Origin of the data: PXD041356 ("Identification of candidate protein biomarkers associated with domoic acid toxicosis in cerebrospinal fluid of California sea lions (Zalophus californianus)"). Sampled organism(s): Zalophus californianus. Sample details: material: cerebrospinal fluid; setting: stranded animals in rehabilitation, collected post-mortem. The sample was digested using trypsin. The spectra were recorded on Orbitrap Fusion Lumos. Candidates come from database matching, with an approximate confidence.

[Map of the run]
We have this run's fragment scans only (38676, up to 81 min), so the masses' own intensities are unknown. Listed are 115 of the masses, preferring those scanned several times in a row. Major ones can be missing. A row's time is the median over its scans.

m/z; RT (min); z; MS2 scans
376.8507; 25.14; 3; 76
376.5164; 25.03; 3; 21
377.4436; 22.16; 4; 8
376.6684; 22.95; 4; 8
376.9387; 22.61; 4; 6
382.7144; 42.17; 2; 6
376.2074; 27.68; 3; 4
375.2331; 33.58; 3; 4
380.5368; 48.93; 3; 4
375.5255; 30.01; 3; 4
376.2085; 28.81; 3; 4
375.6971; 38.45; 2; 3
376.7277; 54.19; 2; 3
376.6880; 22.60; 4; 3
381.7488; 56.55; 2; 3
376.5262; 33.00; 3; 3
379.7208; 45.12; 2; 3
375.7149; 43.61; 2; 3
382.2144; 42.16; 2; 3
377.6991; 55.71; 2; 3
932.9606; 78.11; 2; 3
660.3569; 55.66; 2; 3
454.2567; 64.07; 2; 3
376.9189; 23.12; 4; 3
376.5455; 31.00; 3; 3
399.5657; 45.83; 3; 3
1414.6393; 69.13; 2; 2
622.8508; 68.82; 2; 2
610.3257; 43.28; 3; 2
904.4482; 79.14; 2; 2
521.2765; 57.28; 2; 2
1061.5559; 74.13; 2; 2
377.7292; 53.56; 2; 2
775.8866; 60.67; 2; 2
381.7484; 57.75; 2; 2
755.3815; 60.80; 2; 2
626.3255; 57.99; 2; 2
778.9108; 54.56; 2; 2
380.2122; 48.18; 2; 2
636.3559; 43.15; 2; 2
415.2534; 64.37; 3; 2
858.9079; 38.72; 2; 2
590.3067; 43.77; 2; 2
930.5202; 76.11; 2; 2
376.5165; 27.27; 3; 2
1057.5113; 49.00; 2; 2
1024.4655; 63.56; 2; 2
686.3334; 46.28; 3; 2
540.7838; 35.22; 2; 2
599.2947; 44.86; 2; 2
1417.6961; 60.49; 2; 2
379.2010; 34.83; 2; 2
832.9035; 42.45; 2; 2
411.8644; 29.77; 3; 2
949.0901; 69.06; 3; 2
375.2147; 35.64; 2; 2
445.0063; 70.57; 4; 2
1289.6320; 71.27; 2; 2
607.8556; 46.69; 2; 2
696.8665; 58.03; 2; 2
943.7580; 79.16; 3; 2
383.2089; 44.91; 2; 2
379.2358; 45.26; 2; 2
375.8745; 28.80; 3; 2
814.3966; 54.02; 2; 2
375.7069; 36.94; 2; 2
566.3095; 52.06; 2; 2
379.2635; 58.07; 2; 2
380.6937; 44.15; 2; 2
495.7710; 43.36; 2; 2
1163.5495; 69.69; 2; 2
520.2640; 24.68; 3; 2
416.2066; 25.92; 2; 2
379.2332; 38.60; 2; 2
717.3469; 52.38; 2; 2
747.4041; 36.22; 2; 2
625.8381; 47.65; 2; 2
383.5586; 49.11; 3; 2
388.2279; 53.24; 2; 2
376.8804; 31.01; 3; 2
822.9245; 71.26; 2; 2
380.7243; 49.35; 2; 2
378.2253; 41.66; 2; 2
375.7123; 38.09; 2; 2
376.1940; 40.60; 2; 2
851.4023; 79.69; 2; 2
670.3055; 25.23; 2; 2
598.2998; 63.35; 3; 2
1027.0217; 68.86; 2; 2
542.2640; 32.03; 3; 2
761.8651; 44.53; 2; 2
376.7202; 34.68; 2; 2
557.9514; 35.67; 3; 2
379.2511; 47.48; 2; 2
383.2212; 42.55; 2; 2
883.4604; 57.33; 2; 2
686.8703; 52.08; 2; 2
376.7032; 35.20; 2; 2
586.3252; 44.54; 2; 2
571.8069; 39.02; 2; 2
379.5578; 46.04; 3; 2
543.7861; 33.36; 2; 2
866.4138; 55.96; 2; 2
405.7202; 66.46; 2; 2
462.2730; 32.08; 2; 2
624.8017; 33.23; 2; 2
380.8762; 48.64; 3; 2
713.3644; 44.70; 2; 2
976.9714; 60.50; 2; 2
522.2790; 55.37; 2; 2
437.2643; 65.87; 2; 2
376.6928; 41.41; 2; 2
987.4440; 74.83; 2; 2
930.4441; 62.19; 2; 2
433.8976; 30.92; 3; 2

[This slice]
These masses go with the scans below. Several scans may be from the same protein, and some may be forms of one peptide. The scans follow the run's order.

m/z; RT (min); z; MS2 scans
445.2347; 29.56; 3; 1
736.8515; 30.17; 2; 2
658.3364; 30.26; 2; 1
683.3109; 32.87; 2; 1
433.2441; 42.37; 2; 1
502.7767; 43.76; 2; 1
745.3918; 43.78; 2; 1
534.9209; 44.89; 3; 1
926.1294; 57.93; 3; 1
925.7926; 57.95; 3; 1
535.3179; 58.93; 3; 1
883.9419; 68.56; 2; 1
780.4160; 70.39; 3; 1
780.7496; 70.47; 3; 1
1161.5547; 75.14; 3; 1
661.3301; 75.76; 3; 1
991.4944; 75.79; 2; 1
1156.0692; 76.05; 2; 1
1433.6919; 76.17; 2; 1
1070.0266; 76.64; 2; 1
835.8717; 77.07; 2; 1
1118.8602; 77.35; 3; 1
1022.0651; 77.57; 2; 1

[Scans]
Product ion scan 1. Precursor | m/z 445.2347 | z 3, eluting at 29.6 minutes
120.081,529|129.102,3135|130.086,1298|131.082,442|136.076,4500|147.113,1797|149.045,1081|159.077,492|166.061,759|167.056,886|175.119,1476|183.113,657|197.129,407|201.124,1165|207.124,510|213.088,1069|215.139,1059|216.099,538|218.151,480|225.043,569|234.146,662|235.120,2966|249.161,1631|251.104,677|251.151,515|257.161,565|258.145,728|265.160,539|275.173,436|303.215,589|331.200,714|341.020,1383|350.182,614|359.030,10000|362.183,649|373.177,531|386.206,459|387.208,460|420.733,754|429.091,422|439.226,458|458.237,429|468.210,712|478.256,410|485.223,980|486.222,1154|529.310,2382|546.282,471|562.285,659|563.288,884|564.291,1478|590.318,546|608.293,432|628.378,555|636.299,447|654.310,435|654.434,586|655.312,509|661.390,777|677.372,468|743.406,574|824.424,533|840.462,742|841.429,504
Peak labels:
y1-H2O	129.102
y1	147.113
y1-NH3	130.086
a2	215.139
b8-H2O 2+	485.223
y2	234.146
b3-H2O	362.183
y7	841.429
y9 2+	546.282
p-H2O 3+	439.226
b5	608.293
Proposed sequence: ELHLDHNQISK
Match probability: 0.85
Source protein: Fibromodulin (FMOD, A0A6J2EGX0)

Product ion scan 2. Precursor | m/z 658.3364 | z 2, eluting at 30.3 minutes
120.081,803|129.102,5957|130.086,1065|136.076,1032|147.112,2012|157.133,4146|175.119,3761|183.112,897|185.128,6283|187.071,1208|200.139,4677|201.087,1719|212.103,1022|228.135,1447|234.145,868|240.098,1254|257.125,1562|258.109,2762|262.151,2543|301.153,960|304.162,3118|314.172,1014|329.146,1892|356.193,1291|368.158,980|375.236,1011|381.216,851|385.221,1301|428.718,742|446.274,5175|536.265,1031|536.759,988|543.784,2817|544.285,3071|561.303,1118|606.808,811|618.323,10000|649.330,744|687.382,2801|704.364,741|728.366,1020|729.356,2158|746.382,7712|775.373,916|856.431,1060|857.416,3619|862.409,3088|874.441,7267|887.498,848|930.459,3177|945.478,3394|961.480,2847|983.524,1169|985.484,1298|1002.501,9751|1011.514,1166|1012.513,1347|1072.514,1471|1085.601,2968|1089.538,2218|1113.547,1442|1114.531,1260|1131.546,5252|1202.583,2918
Peak labels:
y6	618.323
y10	1002.501
y7	746.382
y8	874.441
b2	185.128
y11	1131.546
y4	446.274
a2	157.133
y1	175.119
y8-NH3	857.416
y9	945.478
y12	1202.583
int AEG	258.109
y2	262.151
y7-NH3	729.356
int AEGA	329.146
int AE	201.087
int QQ	257.125
int AEG-H2O	240.098
int EG	187.071
y5	561.303
y8-H2O	856.431
y7-H2O	728.366
b3	314.172
y3	375.236
y6-NH3 2+	301.153
p-H2O 2+	649.330
y8-H2O 2+	428.718
Proposed sequence: IAEGAQQGDALSR
Match probability: 0.99
Source protein: N-acetyl-D-glucosamine kinase (NAGK, A0A6J2F833)
Probably co-isolated: NIQVSHQEFSK/2 at m/z 658.84, with y1 147.112, b2 228.135, y2 234.145, b3 356.193, y3 381.216, y6 775.373, y7 862.409, y8 961.480, y9 1089.538

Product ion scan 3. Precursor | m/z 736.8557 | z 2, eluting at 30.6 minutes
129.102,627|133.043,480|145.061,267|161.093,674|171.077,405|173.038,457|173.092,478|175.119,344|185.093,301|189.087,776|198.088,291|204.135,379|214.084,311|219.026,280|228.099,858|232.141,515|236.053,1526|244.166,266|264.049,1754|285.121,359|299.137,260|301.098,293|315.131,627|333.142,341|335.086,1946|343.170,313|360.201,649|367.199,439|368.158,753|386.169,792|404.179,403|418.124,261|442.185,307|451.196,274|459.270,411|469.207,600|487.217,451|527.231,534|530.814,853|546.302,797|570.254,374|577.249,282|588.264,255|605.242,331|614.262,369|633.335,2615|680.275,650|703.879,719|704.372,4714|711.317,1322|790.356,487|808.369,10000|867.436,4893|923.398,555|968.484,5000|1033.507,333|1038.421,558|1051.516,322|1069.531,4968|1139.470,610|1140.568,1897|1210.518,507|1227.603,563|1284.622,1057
Peak labels:
y6	633.335
y2	232.141
y1	175.119
a2	145.061
Proposed sequence: DGVPGLDGEKGESGR
Match probability: 0.75
Source protein: Collagen alpha-3(IX) chain isoform X1 (COL9A3, A0A6P9FCG4), if the peptide is right

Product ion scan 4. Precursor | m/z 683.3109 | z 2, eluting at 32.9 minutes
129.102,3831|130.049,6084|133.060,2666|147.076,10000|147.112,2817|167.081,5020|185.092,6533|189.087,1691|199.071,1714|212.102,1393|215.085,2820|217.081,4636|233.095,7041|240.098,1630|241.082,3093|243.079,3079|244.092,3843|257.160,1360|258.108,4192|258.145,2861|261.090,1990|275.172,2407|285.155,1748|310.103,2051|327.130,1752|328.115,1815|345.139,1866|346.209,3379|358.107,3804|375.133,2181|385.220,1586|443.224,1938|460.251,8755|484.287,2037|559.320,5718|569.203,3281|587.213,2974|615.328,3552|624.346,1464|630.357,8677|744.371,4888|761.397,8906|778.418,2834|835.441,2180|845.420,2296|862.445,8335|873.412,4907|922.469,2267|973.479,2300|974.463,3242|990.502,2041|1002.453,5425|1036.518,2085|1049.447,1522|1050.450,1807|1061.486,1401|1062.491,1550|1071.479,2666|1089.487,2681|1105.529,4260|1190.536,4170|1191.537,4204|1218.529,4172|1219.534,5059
Peak labels:
y7	761.397
y4	460.251
y6	630.357
y8	862.445
a2	233.095
y5	559.320
y11-NH3	1219.534
y7-NH3	744.371
y10	1105.529
int DQ	244.092
y1-H2O	129.102
b3-H2O	358.107
y3	346.209
b2-H2O	243.079
b5-H2O	587.213
y2-NH3	258.145
y1	147.112
y2	275.172
y9-NH3	973.479
y8-NH3	845.420
int MDQ	375.133
y9	990.502
b2	261.090
y4-NH3	443.224
int DQT	345.139
int DQT-H2O	327.130
int AVN	285.155
y2-H2O	257.160
Proposed sequence: EMDQTMAVNAQK
Match probability: 0.99
Source protein: UMP-CMP kinase (CMPK1, A0A6J2BGB4)
Probably co-isolated: RVEVMEEESEQ/2 at m/z 682.81, with y1 147.076, b3 385.220, b4 484.287, b5 615.328, b7 873.412, b8 1002.453, b9 1089.487, b10 1218.529

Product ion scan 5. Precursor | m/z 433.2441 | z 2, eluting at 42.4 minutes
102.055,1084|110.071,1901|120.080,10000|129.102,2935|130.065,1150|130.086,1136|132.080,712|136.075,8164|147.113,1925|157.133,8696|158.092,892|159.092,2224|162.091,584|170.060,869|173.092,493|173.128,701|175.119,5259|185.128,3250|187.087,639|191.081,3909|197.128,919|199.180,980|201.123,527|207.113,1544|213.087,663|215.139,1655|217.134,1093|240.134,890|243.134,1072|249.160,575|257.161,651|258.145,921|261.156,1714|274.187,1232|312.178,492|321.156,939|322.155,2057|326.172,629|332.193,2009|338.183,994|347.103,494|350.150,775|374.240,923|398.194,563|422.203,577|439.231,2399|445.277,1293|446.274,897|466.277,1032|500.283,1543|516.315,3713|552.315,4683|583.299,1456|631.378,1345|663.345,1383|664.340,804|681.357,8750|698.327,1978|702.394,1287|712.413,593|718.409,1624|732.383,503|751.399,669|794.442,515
Peak labels:
y5	681.357
a2	157.133
imm(Y)	136.075
y1	175.119
y4	552.315
b2	185.128
y3	439.231
int LT	215.139
y5-H2O	663.345
imm(E)	102.055
int LE	243.134
y2	338.183
y2-NH3	321.156
int LT-H2O	197.128
y1-NH3	158.092
y3-NH3	422.203
y6	794.442
Proposed sequence: ALELTYR
Match probability: 0.99
Source protein: ATP synthase subunit b (ATP5PB, A0A6P9F736)

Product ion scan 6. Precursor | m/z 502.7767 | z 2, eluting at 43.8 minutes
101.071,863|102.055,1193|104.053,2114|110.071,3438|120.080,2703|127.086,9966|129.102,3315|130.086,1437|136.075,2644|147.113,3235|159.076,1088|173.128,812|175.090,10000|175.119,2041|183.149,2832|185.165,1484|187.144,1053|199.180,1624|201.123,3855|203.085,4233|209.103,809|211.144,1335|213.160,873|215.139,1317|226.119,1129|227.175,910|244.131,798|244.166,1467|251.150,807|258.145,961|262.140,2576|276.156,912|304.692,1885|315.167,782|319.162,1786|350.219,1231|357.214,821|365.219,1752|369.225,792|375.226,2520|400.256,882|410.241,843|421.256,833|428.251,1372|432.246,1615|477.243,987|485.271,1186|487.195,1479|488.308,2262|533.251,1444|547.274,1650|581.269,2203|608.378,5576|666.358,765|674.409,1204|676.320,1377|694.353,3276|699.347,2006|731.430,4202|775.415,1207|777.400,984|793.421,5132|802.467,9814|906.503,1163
Peak labels:
a2	175.090
y8	802.467
b2	203.085
y7	731.430
y1-H2O	129.102
y1	147.113
y2	262.140
y3	375.226
y4	488.308
imm(M)	104.053
y1-NH3	130.086
y6	674.409
y3-H2O	357.214
y2-H2O	244.131
int AGSV	315.167
Proposed sequence: AMAGSVLLDK
Match probability: 0.99
Source protein: Cytoplasmic FMR1-interacting protein (CYFIP2, A0A6J2DX74)
Probably co-isolated: IVHAYDMEDLGDK/3 at m/z 502.57, with b2 213.160, y3 319.162, b3 350.219, b4 421.256, y4 432.246, y5 547.274, b6 699.347

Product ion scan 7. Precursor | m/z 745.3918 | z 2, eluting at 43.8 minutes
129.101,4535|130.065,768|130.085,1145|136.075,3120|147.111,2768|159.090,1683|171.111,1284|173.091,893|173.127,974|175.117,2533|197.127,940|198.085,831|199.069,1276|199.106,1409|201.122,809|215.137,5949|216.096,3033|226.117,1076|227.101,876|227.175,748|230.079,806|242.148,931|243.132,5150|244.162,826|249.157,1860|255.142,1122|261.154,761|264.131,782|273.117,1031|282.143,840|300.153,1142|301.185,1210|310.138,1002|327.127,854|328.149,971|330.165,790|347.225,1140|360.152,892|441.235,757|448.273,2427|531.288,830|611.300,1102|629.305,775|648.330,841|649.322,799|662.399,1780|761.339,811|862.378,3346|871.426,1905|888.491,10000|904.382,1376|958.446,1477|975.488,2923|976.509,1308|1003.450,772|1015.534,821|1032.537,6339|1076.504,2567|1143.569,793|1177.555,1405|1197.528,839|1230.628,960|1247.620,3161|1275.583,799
Peak labels:
y8	888.491
y10	1032.537
a2	215.137
b2	243.132
y1-H2O	129.101
y12	1247.620
y1	147.111
y4	448.273
y6	662.399
y1-NH3	130.085
y3	347.225
int SQG	273.117
int PET-H2O	310.138
int PET	328.149
y12-NH3	1230.628
y10-NH3	1015.534
b11	1143.569
b3	330.165
Proposed sequence: IESQGSPETLTSLK
Match probability: 0.99
Source protein: Very-long-chain (3R)-3-hydroxyacyl-CoA dehydratase (HACD3, A0A6J2B408)
Probably co-isolated: TDPTTLTDDEINR/2 at m/z 745.85, with y1 175.117, b6 629.305, y6 761.339, y7 862.378, y10 1177.555

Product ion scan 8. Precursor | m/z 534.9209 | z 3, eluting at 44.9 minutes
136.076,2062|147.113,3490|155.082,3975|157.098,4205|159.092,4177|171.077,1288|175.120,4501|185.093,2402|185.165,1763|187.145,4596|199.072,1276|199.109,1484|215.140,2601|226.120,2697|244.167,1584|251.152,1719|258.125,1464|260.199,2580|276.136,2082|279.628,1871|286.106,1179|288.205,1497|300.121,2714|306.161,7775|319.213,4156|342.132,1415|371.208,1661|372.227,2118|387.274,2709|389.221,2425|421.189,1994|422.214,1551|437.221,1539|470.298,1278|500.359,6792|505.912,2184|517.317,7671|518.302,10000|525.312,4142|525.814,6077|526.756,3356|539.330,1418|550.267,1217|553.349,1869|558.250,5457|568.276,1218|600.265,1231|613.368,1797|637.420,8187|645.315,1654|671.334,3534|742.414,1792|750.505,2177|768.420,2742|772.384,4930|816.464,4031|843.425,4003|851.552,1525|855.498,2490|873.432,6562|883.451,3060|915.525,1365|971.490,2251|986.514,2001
Peak labels:
y2	306.161
y7	873.432
y4	558.250
y6	772.384
y1	175.120
a2	157.098
y5	671.334
b2	185.093
y13 3+	505.912
y8	986.514
y3	421.189
y4 2+	279.628
y11 2+	645.315
y7 2+	437.221
int PED	342.132
Proposed sequence: SPEDSTLTTLHDMR
Match probability: 0.99
Source protein: Chimaerin (CHN2, A0A6J2BIZ9)
Probably co-isolated: TLIEAGLPQK/2 at m/z 535.32, with y1 147.113, b2 215.140, y3 372.227, y6 613.368, y7 742.414, y8 855.498

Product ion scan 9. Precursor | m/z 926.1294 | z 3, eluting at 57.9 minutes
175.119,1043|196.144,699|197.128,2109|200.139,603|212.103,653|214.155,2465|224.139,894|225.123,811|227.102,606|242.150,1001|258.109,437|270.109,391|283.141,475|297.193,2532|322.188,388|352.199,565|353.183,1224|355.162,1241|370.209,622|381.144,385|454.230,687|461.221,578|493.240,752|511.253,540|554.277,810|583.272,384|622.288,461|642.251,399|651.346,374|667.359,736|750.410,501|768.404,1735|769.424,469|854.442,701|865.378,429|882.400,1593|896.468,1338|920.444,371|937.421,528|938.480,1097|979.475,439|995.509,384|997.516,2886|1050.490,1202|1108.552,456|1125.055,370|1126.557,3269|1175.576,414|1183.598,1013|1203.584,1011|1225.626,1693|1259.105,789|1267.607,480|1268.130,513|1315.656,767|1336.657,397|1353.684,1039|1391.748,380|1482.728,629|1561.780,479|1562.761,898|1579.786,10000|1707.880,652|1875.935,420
Peak labels:
y13	1579.786
y9	1126.557
y8	997.516
int PAK	297.193
a2	214.155
y6	768.404
y10	1225.626
b8-H2O	882.400
y7	896.468
int PEQ	355.162
b3-NH3	353.183
b10-H2O	1050.490
y16 2+	938.480
y1	175.119
y11	1353.684
y21 2+	1203.584
b2	242.150
y13-NH3	1562.761
b2-H2O	224.139
b2-NH3	225.123
y4	554.277
y22-NH3 2+	1259.105
y5	667.359
y14 2+	854.442
int PEQV	454.230
int NP	212.103
y14	1707.880
y12	1482.728
b3	370.209
int PE	227.102
int AK	200.139
b3-H2O	352.199
b5-NH3	511.253
y22 2+	1267.607
y13-H2O	1561.780
int NPA	283.141
y9-H2O	1108.552
int EQ	258.109
y11-NH3	1336.657
y2	322.188
int PEQVE	583.272
y17 2+	995.509
int PAKPEQ	651.346
Proposed sequence: QLQGTEENPAKPEQVETQTLTMFR with an M+1 precursor
Match probability: 0.99
Source protein: Perilipin (PLIN3, A0A6J2CI79)

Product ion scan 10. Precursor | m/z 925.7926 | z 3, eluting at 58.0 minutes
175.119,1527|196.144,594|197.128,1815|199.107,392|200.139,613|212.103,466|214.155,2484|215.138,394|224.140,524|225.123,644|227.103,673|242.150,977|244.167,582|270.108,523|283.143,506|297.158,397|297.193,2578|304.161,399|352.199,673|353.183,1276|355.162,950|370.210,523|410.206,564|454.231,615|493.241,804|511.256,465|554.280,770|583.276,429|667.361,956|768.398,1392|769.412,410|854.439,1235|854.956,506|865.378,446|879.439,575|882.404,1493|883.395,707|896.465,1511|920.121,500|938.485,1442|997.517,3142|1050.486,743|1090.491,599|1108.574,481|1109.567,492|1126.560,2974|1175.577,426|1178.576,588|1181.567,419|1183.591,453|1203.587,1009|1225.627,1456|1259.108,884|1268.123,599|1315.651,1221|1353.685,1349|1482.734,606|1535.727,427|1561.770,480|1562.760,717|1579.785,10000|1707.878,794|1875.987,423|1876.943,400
Peak labels:
y13	1579.785
y8	997.517
y9	1126.560
int PAK	297.193
a2	214.155
int TL-H2O	197.128
y1	175.119
y7	896.465
b8-H2O	882.404
y10	1225.627
y16 2+	938.485
y6	768.398
y11	1353.685
b3-NH3	353.183
y14 2+	854.439
y23-NH3 2+	1315.651
y21 2+	1203.587
b2	242.150
y5	667.361
int PEQ	355.162
y22-NH3 2+	1259.108
y14	1707.878
y4	554.280
b10-H2O	1050.486
y13-NH3	1562.760
int PE	227.103
b3-H2O	352.199
b2-NH3	225.123
int PEQV	454.231
int AK	200.139
y12	1482.734
b11-H2O	1178.576
y7-NH3	879.439
b4-NH3	410.206
b2-H2O	224.140
b3	370.210
int NPA	283.143
p-NH3 3+	920.121
y13-H2O	1561.770
int NP	212.103
b5-NH3	511.256
int PEQVE	583.276
y16	1875.987
int TL	215.138
int PE-CO	199.107
Proposed sequence: QLQGTEENPAKPEQVETQTLTMFR
Match probability: 0.99
Source protein: Perilipin (PLIN3, A0A6J2CI79)

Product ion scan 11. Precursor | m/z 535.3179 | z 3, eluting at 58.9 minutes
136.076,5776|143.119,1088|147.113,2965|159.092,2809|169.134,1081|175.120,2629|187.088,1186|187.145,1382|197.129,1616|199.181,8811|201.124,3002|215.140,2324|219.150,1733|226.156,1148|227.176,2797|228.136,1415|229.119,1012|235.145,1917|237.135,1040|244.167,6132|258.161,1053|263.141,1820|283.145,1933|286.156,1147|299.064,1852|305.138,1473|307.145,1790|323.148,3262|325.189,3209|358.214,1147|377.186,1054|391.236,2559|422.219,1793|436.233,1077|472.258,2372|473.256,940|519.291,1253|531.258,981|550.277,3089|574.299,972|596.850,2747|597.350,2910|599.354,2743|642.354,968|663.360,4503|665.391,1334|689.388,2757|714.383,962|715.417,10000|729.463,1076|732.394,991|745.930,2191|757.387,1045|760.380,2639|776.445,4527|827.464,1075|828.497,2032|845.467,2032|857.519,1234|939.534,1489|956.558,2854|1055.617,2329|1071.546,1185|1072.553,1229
Peak labels:
y6	715.417
a2	199.181
y2	244.167
b7	776.445
int GQH	323.148
int PVQ	325.189
y1	147.113
y10 2+ M+1	597.350
y8	956.558
b2	227.176
y12 2+	689.388
y10 2+	596.850
y3	391.236
int PVQF	472.258
y13 2+	745.930
y7	828.497
int GQHV	422.219
y8-NH3	939.534
y4	519.291
y2-H2O	226.156
y6 2+	358.214
int LGQH	436.233
Proposed sequence: LLGQHVQIPVQFPK
Match probability: 0.99
Source protein: Glutathione S-transferase kappa (GSTK1, A0A6J2BHU0)

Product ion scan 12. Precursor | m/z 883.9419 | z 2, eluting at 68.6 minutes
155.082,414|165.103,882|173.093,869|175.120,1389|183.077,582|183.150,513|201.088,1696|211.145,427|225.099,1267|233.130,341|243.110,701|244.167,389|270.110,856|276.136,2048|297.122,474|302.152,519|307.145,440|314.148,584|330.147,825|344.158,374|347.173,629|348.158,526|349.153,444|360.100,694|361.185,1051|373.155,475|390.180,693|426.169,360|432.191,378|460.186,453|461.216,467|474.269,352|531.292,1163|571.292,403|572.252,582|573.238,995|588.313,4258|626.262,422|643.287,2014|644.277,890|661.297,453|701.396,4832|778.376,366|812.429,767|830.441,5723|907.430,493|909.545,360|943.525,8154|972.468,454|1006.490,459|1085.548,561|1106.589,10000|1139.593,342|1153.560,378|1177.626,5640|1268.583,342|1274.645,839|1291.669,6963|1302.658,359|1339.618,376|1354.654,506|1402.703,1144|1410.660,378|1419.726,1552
Peak labels:
y10	1106.589
y9	943.525
y12	1291.669
y8	830.441
y11	1177.626
y7	701.396
y6	588.313
int FQ	276.136
b6-H2O	643.287
b2	201.088
y13	1419.726
y1	175.120
y5	531.292
y13-NH3	1402.703
y3	361.185
b5-NH3	573.238
a2	173.093
y12-NH3	1274.645
b3-H2O	330.147
y8-H2O	812.429
int QN	243.110
int FQN	390.180
int AFQ	347.173
int QNA	314.148
b2-H2O	183.077
b5-H2O	572.252
b3	348.158
int AFQN	461.216
b6	661.297
int NAY	349.153
y3-NH3	344.158
y4	474.269
Proposed sequence: EAFQNAYLELGGLGER
Match probability: 0.99
Source protein: Sodium/potassium-transporting ATPase subunit alpha (ATP1A3, A0A6J2F5I4)

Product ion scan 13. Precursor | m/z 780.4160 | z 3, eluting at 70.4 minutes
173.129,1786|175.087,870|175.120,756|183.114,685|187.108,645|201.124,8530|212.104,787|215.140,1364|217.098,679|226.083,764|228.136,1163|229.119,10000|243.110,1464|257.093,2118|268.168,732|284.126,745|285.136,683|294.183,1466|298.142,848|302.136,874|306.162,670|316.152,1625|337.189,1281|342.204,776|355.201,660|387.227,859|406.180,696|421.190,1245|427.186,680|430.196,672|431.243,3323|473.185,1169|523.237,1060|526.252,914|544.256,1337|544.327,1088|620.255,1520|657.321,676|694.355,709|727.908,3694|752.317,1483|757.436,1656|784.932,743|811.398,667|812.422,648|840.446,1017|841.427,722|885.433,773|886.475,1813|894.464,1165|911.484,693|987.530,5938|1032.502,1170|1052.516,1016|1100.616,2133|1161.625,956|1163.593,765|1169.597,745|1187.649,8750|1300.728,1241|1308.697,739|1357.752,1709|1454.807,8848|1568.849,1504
Peak labels:
b2	229.119
y13	1454.807
y10	1187.649
a2	201.124
y8	987.530
y13 2+	727.908
y3	431.243
y9	1100.616
y7	886.475
y12	1357.752
y6	757.436
int LSD	316.152
y14	1568.849
y2	294.183
int QN	243.110
int IT	215.140
y11	1300.728
int VQ	228.136
y4	544.327
y15-NH3 2+	840.446
b5-H2O	526.252
int SDV	302.136
int LSD-H2O	298.142
int NP	212.104
b3	342.204
b8	885.433
int SDV-H2O	284.126
y14 2+	784.932
int PGI	268.168
int HF	285.136
int SDVQ	430.196
int PGIS	355.201
Proposed sequence: VELSDVQNPGISITENVLHFK
Match probability: 0.99
Source protein: Very-long-chain (3R)-3-hydroxyacyl-CoA dehydratase (HACD3, A0A6J2B408)

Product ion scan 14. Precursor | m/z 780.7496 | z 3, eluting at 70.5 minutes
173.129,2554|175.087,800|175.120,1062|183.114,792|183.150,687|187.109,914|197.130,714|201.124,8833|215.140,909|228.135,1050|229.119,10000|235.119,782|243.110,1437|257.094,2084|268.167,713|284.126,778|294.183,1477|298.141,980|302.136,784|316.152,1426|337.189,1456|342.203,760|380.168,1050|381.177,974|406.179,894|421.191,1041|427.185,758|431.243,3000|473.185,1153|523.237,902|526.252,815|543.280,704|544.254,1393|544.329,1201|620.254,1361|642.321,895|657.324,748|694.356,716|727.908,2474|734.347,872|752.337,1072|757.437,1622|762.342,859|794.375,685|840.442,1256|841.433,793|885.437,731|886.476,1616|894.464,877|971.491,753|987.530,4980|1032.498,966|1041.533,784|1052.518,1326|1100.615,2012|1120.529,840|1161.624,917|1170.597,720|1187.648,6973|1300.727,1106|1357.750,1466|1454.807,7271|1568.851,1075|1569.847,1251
Peak labels:
b2	229.119
a2	201.124
y13	1454.807
y10	1187.648
y8	987.530
y3	431.243
y13 2+	727.908
y9	1100.615
y6	757.437
y7	886.476
y2	294.183
y12	1357.750
int QN	243.110
int LSD	316.152
y15-NH3 2+	840.442
y14 M+1	1569.847
y4	544.329
y11	1300.727
y14	1568.851
int VQ	228.135
int LSD-H2O	298.141
int IT	215.140
b5-H2O	526.252
int SDV	302.136
int SDV-H2O	284.126
b3	342.203
b8	885.437
int IT-H2O	197.130
int PGI	268.167
Proposed sequence: VELSDVQNPGISITENVLHFK with an M+1 precursor
Match probability: 0.99
Source protein: Very-long-chain (3R)-3-hydroxyacyl-CoA dehydratase (HACD3, A0A6J2B408)

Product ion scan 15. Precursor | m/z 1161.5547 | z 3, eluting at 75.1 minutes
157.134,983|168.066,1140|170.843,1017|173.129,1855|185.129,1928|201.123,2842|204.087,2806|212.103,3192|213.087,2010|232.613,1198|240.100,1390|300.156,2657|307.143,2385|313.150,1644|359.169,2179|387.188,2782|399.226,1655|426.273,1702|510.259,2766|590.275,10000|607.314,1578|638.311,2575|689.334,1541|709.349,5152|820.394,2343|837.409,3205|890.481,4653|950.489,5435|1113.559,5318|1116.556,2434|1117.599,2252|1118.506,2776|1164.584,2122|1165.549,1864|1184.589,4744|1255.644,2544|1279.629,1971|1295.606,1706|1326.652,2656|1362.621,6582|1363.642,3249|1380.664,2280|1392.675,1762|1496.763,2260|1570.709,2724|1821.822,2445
Peak labels:
y8	950.489
y9	1113.559
y6	709.349
y10	1184.589
b8	890.481
b12-NH3	1363.642
y7	837.409
int PN	212.103
y4	510.259
y14	1570.709
y12	1326.652
y5	638.311
y11	1255.644
b10	1116.556
y7-NH3	820.394
b12	1380.664
b11	1279.629
b4	426.273
int PNT	313.150
Proposed sequence: KSPLTICFPEYTGPNTYEDAAAYIQAQFESK
Match probability: 0.99
Source protein: Guanine nucleotide-binding protein G(o) subunit alpha (GNAO1, A0A6J2F968)

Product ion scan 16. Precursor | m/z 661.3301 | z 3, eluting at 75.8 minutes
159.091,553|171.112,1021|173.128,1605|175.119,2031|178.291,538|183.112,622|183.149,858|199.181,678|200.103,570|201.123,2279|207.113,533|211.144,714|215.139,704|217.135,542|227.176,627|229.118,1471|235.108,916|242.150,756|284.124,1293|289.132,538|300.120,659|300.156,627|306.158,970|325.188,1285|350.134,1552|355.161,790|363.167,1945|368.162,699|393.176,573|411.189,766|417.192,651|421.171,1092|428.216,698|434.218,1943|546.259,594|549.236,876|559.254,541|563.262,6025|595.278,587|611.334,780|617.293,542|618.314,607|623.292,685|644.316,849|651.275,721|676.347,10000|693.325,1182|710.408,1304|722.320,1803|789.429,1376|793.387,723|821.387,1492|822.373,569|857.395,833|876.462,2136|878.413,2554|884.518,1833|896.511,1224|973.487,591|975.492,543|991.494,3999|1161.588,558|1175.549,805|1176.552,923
Peak labels:
y5	676.347
y4	563.262
b10	991.494
b9	878.413
int SI	201.123
y7	876.462
y1	175.119
y3	434.218
b7	722.320
int SI-CO	173.128
b8	821.387
int ID	229.118
y6	789.429
int PAD	284.124
int GI	171.112
y2	306.158
b12-H2O M+1	1176.552
b12-H2O	1175.549
b4	355.161
a8	793.387
int PADFGY	651.275
int FGY	368.162
int IL-CO	199.181
y3-NH3	417.192
int IL	227.176
int SI-H2O	183.112
b10-H2O	973.487
y10	1161.588
b6	559.254
y2-NH3	289.132
Proposed sequence: APADFGYVGIDSILEQMR
Match probability: 0.99
Source protein: Septin-9 isoform X1 (SEPTIN9, A0A6P9F4L9)

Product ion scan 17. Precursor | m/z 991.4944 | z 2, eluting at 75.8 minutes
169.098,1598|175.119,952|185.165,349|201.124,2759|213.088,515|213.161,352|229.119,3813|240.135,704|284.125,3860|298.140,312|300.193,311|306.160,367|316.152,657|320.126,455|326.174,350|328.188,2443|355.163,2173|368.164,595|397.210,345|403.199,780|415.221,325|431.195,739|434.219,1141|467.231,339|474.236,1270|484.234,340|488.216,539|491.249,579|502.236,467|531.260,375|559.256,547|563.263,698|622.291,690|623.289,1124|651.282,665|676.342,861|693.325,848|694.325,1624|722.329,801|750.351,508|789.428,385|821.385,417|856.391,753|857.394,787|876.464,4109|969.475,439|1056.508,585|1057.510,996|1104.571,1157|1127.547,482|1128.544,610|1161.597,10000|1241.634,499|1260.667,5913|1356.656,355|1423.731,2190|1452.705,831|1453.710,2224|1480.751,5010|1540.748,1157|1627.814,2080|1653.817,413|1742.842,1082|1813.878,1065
Same neutral mass as scan 16, in a different charge state and at about the same time. Recurring here: that scan's y1, y2, y3, y4, y5, y6, y7 and y10.
Peak labels:
y10	1161.597
y11	1260.667
y13	1480.751
y7	876.464
int PAD	284.125
int ID	229.119
int SI	201.124
y12	1423.731
b4	355.163
y14	1627.814
b2	169.098
a5	474.236
y9	1104.571
y3	434.219
y15	1742.842
y16	1813.878
y1	175.119
y5	676.342
int PADF	431.195
b3	240.135
y4	563.263
int PADFGY	651.282
int IDS	316.152
int FGY	368.164
b6	559.256
int PADFG	488.216
b5	502.236
int DFG	320.126
b8	821.385
y6	789.428
a6	531.260
y2	306.160
int FGYV	467.231
int IDS-H2O	298.140
Proposed sequence: APADFGYVGIDSILEQMR
Match probability: 0.99
Source protein: Septin-9 isoform X1 (SEPTIN9, A0A6P9F4L9)

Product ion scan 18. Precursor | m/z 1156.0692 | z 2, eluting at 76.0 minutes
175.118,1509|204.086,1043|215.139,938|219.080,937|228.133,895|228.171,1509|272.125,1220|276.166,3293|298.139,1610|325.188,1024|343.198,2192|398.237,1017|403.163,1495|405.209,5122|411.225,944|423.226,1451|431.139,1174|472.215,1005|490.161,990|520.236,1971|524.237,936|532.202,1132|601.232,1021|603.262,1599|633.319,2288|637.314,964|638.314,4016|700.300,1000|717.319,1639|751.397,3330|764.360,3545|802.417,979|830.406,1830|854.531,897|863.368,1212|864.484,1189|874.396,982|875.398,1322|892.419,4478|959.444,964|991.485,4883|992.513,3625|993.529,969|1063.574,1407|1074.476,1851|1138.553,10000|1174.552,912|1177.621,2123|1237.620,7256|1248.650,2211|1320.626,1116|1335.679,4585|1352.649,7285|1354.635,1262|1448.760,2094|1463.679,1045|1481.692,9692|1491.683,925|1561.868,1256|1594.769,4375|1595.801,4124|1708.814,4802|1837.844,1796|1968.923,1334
Peak labels:
y3-H2O	405.209
y13	1335.679
y5	638.314
y6	751.397
y12	1248.650
y11	1177.621
y14	1448.760
y3	423.226
y10	1063.574
b8	863.368
y7	864.484
int ADDE	431.139
b2	215.139
Proposed sequence: LTADDEAFLSANAGAILSQFEK
Match probability: 0.90
Source protein: Protein LZIC (LZIC, A0A6J2E5L3)

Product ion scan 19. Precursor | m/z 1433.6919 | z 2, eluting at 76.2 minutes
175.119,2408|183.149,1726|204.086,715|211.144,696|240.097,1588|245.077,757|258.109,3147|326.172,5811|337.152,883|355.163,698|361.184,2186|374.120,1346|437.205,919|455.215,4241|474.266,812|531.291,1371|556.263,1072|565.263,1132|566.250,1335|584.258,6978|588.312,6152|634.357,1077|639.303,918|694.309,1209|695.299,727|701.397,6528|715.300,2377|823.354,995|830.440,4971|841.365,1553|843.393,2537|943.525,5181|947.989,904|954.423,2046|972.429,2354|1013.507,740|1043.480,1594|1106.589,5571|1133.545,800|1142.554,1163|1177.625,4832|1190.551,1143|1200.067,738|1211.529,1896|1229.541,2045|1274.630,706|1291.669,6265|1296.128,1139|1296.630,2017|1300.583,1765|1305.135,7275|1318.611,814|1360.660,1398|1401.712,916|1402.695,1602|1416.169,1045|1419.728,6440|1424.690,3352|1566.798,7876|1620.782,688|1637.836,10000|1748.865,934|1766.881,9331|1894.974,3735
Relative to scan 12, this peptide measures about 1099.50 Da heavier. The peaks in common include that scan's y6, y7, y8, y9, y10, y11, y12 and y13. Moved by the same mass: that scan's b2 to 1300.583 (b11 here).
Peak labels:
y15	1637.836
y16	1766.881
y14	1566.798
y23 2+	1305.135
int PLDEE	584.258
y7	701.397
y13	1419.728
y12	1291.669
y6	588.312
int PLD	326.172
y10	1106.589
y9	943.525
y8	830.440
y11	1177.625
int PLDE	455.215
y17	1894.974
p-H2O 2+	1424.690
b2	258.109
y1	175.119
int PLDEEM	715.300
y3	361.184
b10	1229.541
y23-NH3 2+	1296.630
b10-H2O	1211.529
b11	1300.583
int PL-CO	183.149
y13-NH3	1402.695
b2-H2O	240.097
b7	841.365
y24-NH3 2+	1360.660
y5	531.291
int DEE	374.120
b5-NH3	566.250
b6-H2O	694.309
y20 2+	1142.554
y23-H2O 2+	1296.128
b5-H2O	565.263
b7-H2O	823.354
y16-H2O	1748.865
y13-H2O	1401.712
y17 2+	947.989
b3-H2O	337.152
y4	474.266
y20-H2O 2+	1133.545
int DE	245.077
y18 2+	1013.507
y21 2+	1200.067
b3	355.163
int PL	211.144
Proposed sequence: EQPLDEEMKEAFQNAYLELGGLGER
Match probability: 0.99
Source protein: Sodium/potassium-transporting ATPase subunit alpha (ATP1A3, A0A6J2F5I4)

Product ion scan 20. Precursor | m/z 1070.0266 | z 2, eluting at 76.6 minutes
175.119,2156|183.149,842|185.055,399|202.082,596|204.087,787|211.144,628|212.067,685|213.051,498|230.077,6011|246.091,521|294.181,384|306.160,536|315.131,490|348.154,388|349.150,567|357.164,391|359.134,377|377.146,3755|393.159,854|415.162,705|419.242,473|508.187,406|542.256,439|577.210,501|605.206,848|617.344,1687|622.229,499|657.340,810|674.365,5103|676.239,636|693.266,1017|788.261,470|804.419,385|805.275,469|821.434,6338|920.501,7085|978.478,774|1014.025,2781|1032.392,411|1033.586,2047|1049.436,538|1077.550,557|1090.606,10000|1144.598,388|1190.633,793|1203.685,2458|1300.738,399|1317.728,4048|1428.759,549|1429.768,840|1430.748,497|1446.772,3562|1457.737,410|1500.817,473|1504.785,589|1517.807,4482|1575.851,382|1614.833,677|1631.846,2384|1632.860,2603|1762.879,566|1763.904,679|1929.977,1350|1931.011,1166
Peak labels:
y10	1090.606
y8	920.501
y7	821.434
b2	230.077
y6	674.365
y14	1517.807
y12	1317.728
b3	377.146
y13	1446.772
y15 M+1	1632.860
y11	1203.685
y15	1631.846
y1	175.119
y9	1033.586
y5	617.344
b6	693.266
int NFM	393.159
b5-NH3	605.206
y13-H2O M+1	1429.768
y6-NH3	657.340
b2-H2O	212.067
y15-NH3	1614.833
b6-NH3	676.239
a2	202.082
a3	349.150
y13-H2O	1428.759
b9	1049.436
y2	306.160
int MN	246.091
b5	622.229
b2-NH3	213.051
int NAE	315.131
y3	419.242
b7-NH3	805.275
b4	508.187
b3-H2O	359.134
Proposed sequence: DNFMNAENLGIVFGPTLMR
Match probability: 0.99
Source protein: Chimaerin (CHN2, A0A6J2BIZ9)

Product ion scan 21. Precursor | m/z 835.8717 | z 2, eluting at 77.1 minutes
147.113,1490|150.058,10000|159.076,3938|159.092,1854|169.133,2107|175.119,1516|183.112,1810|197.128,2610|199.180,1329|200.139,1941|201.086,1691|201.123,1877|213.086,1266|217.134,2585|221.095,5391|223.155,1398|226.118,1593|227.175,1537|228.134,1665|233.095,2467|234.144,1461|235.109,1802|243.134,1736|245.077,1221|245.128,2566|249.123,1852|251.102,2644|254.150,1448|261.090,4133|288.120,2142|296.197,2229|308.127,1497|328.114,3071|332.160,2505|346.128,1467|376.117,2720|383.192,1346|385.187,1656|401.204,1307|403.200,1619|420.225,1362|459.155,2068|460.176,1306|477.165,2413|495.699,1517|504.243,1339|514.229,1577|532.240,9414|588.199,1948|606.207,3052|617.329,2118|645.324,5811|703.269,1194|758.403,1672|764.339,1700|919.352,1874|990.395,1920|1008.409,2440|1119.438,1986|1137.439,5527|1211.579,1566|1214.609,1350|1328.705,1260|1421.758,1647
Peak labels:
y1	150.058
int PFSAE	532.240
y6-H2O	645.324
b10	1137.439
y2	221.095
b2	261.090
b5	606.207
b3	376.117
int PFS	332.160
a2	233.095
b4	477.165
int SAE	288.120
b4-H2O	459.155
b10-H2O	1119.438
b5-H2O	588.199
b9-H2O	990.395
b8-H2O	919.352
y4-H2O	403.200
y3	308.127
int SAEL	401.204
Proposed sequence: MEDTEPFSAELLSAM
Match probability: 0.99
Source protein: Guanine nucleotide-binding protein G(o) subunit alpha (GNAO1, A0A6J2F968)

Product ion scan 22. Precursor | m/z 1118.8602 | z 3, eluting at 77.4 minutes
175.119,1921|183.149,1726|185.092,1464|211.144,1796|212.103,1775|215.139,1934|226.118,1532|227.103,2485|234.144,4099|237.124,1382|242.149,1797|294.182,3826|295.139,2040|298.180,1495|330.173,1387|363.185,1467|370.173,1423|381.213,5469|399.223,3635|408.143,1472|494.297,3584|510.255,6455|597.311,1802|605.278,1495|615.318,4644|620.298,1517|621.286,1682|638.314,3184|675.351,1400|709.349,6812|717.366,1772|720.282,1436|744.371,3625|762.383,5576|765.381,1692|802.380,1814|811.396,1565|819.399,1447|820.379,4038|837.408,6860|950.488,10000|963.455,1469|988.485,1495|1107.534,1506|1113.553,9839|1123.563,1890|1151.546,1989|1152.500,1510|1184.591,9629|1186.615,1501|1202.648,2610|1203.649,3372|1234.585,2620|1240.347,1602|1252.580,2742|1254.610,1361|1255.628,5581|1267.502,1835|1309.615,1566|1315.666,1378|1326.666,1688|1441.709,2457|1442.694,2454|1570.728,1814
Compared with scan 15, the neutral mass is about 128.08 Da lighter. Shared peaks include that scan's y6, y7, y8, y9, y10, y11, y12 and y14. Moved by the same mass: scan 15's b8 to 762.383 (b7 here), b10 to 988.485 (b9 here), b11 to 1151.546 (b10 here), b12 to 1252.580 (b11 here).
Peak labels:
y8	950.488
y9	1113.553
y10	1184.591
y7	837.408
y6	709.349
y4	510.255
y11	1255.628
b7	762.383
b4-H2O	381.213
b6	615.318
y2	234.144
y7-NH3	820.379
b4	399.223
b7-H2O	744.371
b5-H2O	494.297
y5	638.314
b11	1252.580
b11-H2O	1234.585
int PE	227.103
b10	1151.546
int LT	215.139
y14	1570.728
b6-H2O	597.311
int IQ	242.149
int PL	211.144
int PN	212.103
int PL-CO	183.149
y12	1326.666
y5-NH3	621.286
b12	1309.615
y5-H2O	620.298
b9	988.485
y3	363.185
b2	185.092
y7-H2O	819.399
int PNTYED	720.282
int TGPN	370.173
int PLTICF	675.351
Proposed sequence: SPLTICFPEYTGPNTYEDAAAYIQAQFESK
Match probability: 0.99
Source protein: Guanine nucleotide-binding protein G(o) subunit alpha (GNAO1, A0A6J2F968)

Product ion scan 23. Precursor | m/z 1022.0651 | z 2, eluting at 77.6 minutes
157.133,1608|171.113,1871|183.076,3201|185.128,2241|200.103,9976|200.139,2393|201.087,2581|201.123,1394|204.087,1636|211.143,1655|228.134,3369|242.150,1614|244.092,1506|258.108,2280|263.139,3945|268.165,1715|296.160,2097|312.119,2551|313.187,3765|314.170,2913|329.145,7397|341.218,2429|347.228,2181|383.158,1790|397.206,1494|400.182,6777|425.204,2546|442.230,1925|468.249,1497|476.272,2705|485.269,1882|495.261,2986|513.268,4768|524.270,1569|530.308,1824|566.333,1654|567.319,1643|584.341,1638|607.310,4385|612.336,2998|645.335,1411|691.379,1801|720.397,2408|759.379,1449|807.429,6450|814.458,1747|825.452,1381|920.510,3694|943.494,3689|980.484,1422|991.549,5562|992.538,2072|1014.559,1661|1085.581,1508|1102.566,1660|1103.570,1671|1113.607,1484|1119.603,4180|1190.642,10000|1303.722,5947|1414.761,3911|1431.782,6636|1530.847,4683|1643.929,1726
Peak labels:
y11	1190.642
b2	200.103
b3	329.145
b4	400.182
y13	1431.782
y7	807.429
y12	1303.722
y9	991.549
b5	513.268
y14	1530.847
y5	607.310
y10	1119.603
y13-NH3	1414.761
int QLA	313.187
y8	920.510
int VQ	228.134
b2-NH3	183.076
b6	612.336
b5-H2O	495.261
int EAL	314.170
y4	476.272
int EA	201.087
b3-NH3	312.119
int LVQ	341.218
y6	720.397
int VQ-CO	200.139
int QE	258.108
int AL	185.128
y3	347.228
int EAL-H2O	296.160
int QEAL	442.230
a5	485.269
b4-NH3	383.158
y15	1643.929
y10-NH3 M+1	1103.570
y10-NH3	1102.566
a6	584.341
int QL	242.150
int AL-CO	157.133
int LS	201.123
Proposed sequence: AQEALVQLAQALSLMETVK
Match probability: 0.99
Source protein: Perilipin (PLIN3, A0A6J2CI79)

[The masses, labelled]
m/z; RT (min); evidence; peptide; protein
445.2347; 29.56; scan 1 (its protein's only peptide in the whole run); ELHLDHNQISK; FMOD (rests on one peptide)
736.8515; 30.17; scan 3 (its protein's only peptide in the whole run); DGVPGLDGEKGESGR (uncertain); COL9A3, if the peptide is right (rests on one peptide)
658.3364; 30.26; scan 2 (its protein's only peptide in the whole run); IAEGAQQGDALSR; NAGK (rests on one peptide)
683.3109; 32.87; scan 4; EMDQTMAVNAQK; CMPK1
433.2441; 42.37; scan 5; ALELTYR; ATP5PB
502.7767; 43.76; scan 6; AMAGSVLLDK; CYFIP2
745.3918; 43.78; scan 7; IESQGSPETLTSLK; HACD3
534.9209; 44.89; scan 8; SPEDSTLTTLHDMR; CHN2
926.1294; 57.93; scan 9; QLQGTEENPAKPEQVETQTLTMFR with an M+1 precursor; PLIN3
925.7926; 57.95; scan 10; QLQGTEENPAKPEQVETQTLTMFR; PLIN3
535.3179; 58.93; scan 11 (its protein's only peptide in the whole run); LLGQHVQIPVQFPK; GSTK1 (rests on one peptide)
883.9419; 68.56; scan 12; EAFQNAYLELGGLGER; ATP1A3
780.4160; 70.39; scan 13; VELSDVQNPGISITENVLHFK; HACD3
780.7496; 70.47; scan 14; VELSDVQNPGISITENVLHFK with an M+1 precursor; HACD3
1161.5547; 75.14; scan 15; KSPLTICFPEYTGPNTYEDAAAYIQAQFESK; GNAO1
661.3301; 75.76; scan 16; APADFGYVGIDSILEQMR; SEPTIN9
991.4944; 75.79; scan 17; APADFGYVGIDSILEQMR; SEPTIN9
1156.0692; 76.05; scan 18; LTADDEAFLSANAGAILSQFEK; LZIC
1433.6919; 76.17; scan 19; EQPLDEEMKEAFQNAYLELGGLGER; ATP1A3
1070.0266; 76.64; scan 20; DNFMNAENLGIVFGPTLMR; CHN2
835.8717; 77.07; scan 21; MEDTEPFSAELLSAM; GNAO1
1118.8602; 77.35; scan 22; SPLTICFPEYTGPNTYEDAAAYIQAQFESK; GNAO1
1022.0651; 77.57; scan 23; AQEALVQLAQALSLMETVK; PLIN3

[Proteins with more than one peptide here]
- Scans 7, 13 and 14: 2 peptides of Very-long-chain (3R)-3-hydroxyacyl-CoA dehydratase (HACD3, A0A6J2B408). These scans cover residues 23-43 and 133-146 of its 362 residues.
- Scans 8 and 20: 2 peptides of Chimaerin (CHN2, A0A6J2BIZ9). These scans cover residues 419-451 of its 468 residues.
- Scans 9, 10 and 23: 2 peptides of Perilipin (PLIN3, A0A6J2CI79). These scans cover residues 288-306 and 331-354 of its 457 residues.
- Scans 12 and 19: 2 peptides of Sodium/potassium-transporting ATPase subunit alpha (ATP1A3, A0A6J2F5I4). These scans cover residues 531-555 of its 1027 residues.
- Scans 15, 21 and 22: 3 peptides of Guanine nucleotide-binding protein G(o) subunit alpha (GNAO1, A0A6J2F968). These scans cover residues 114-128 and 281-311 of its 354 residues.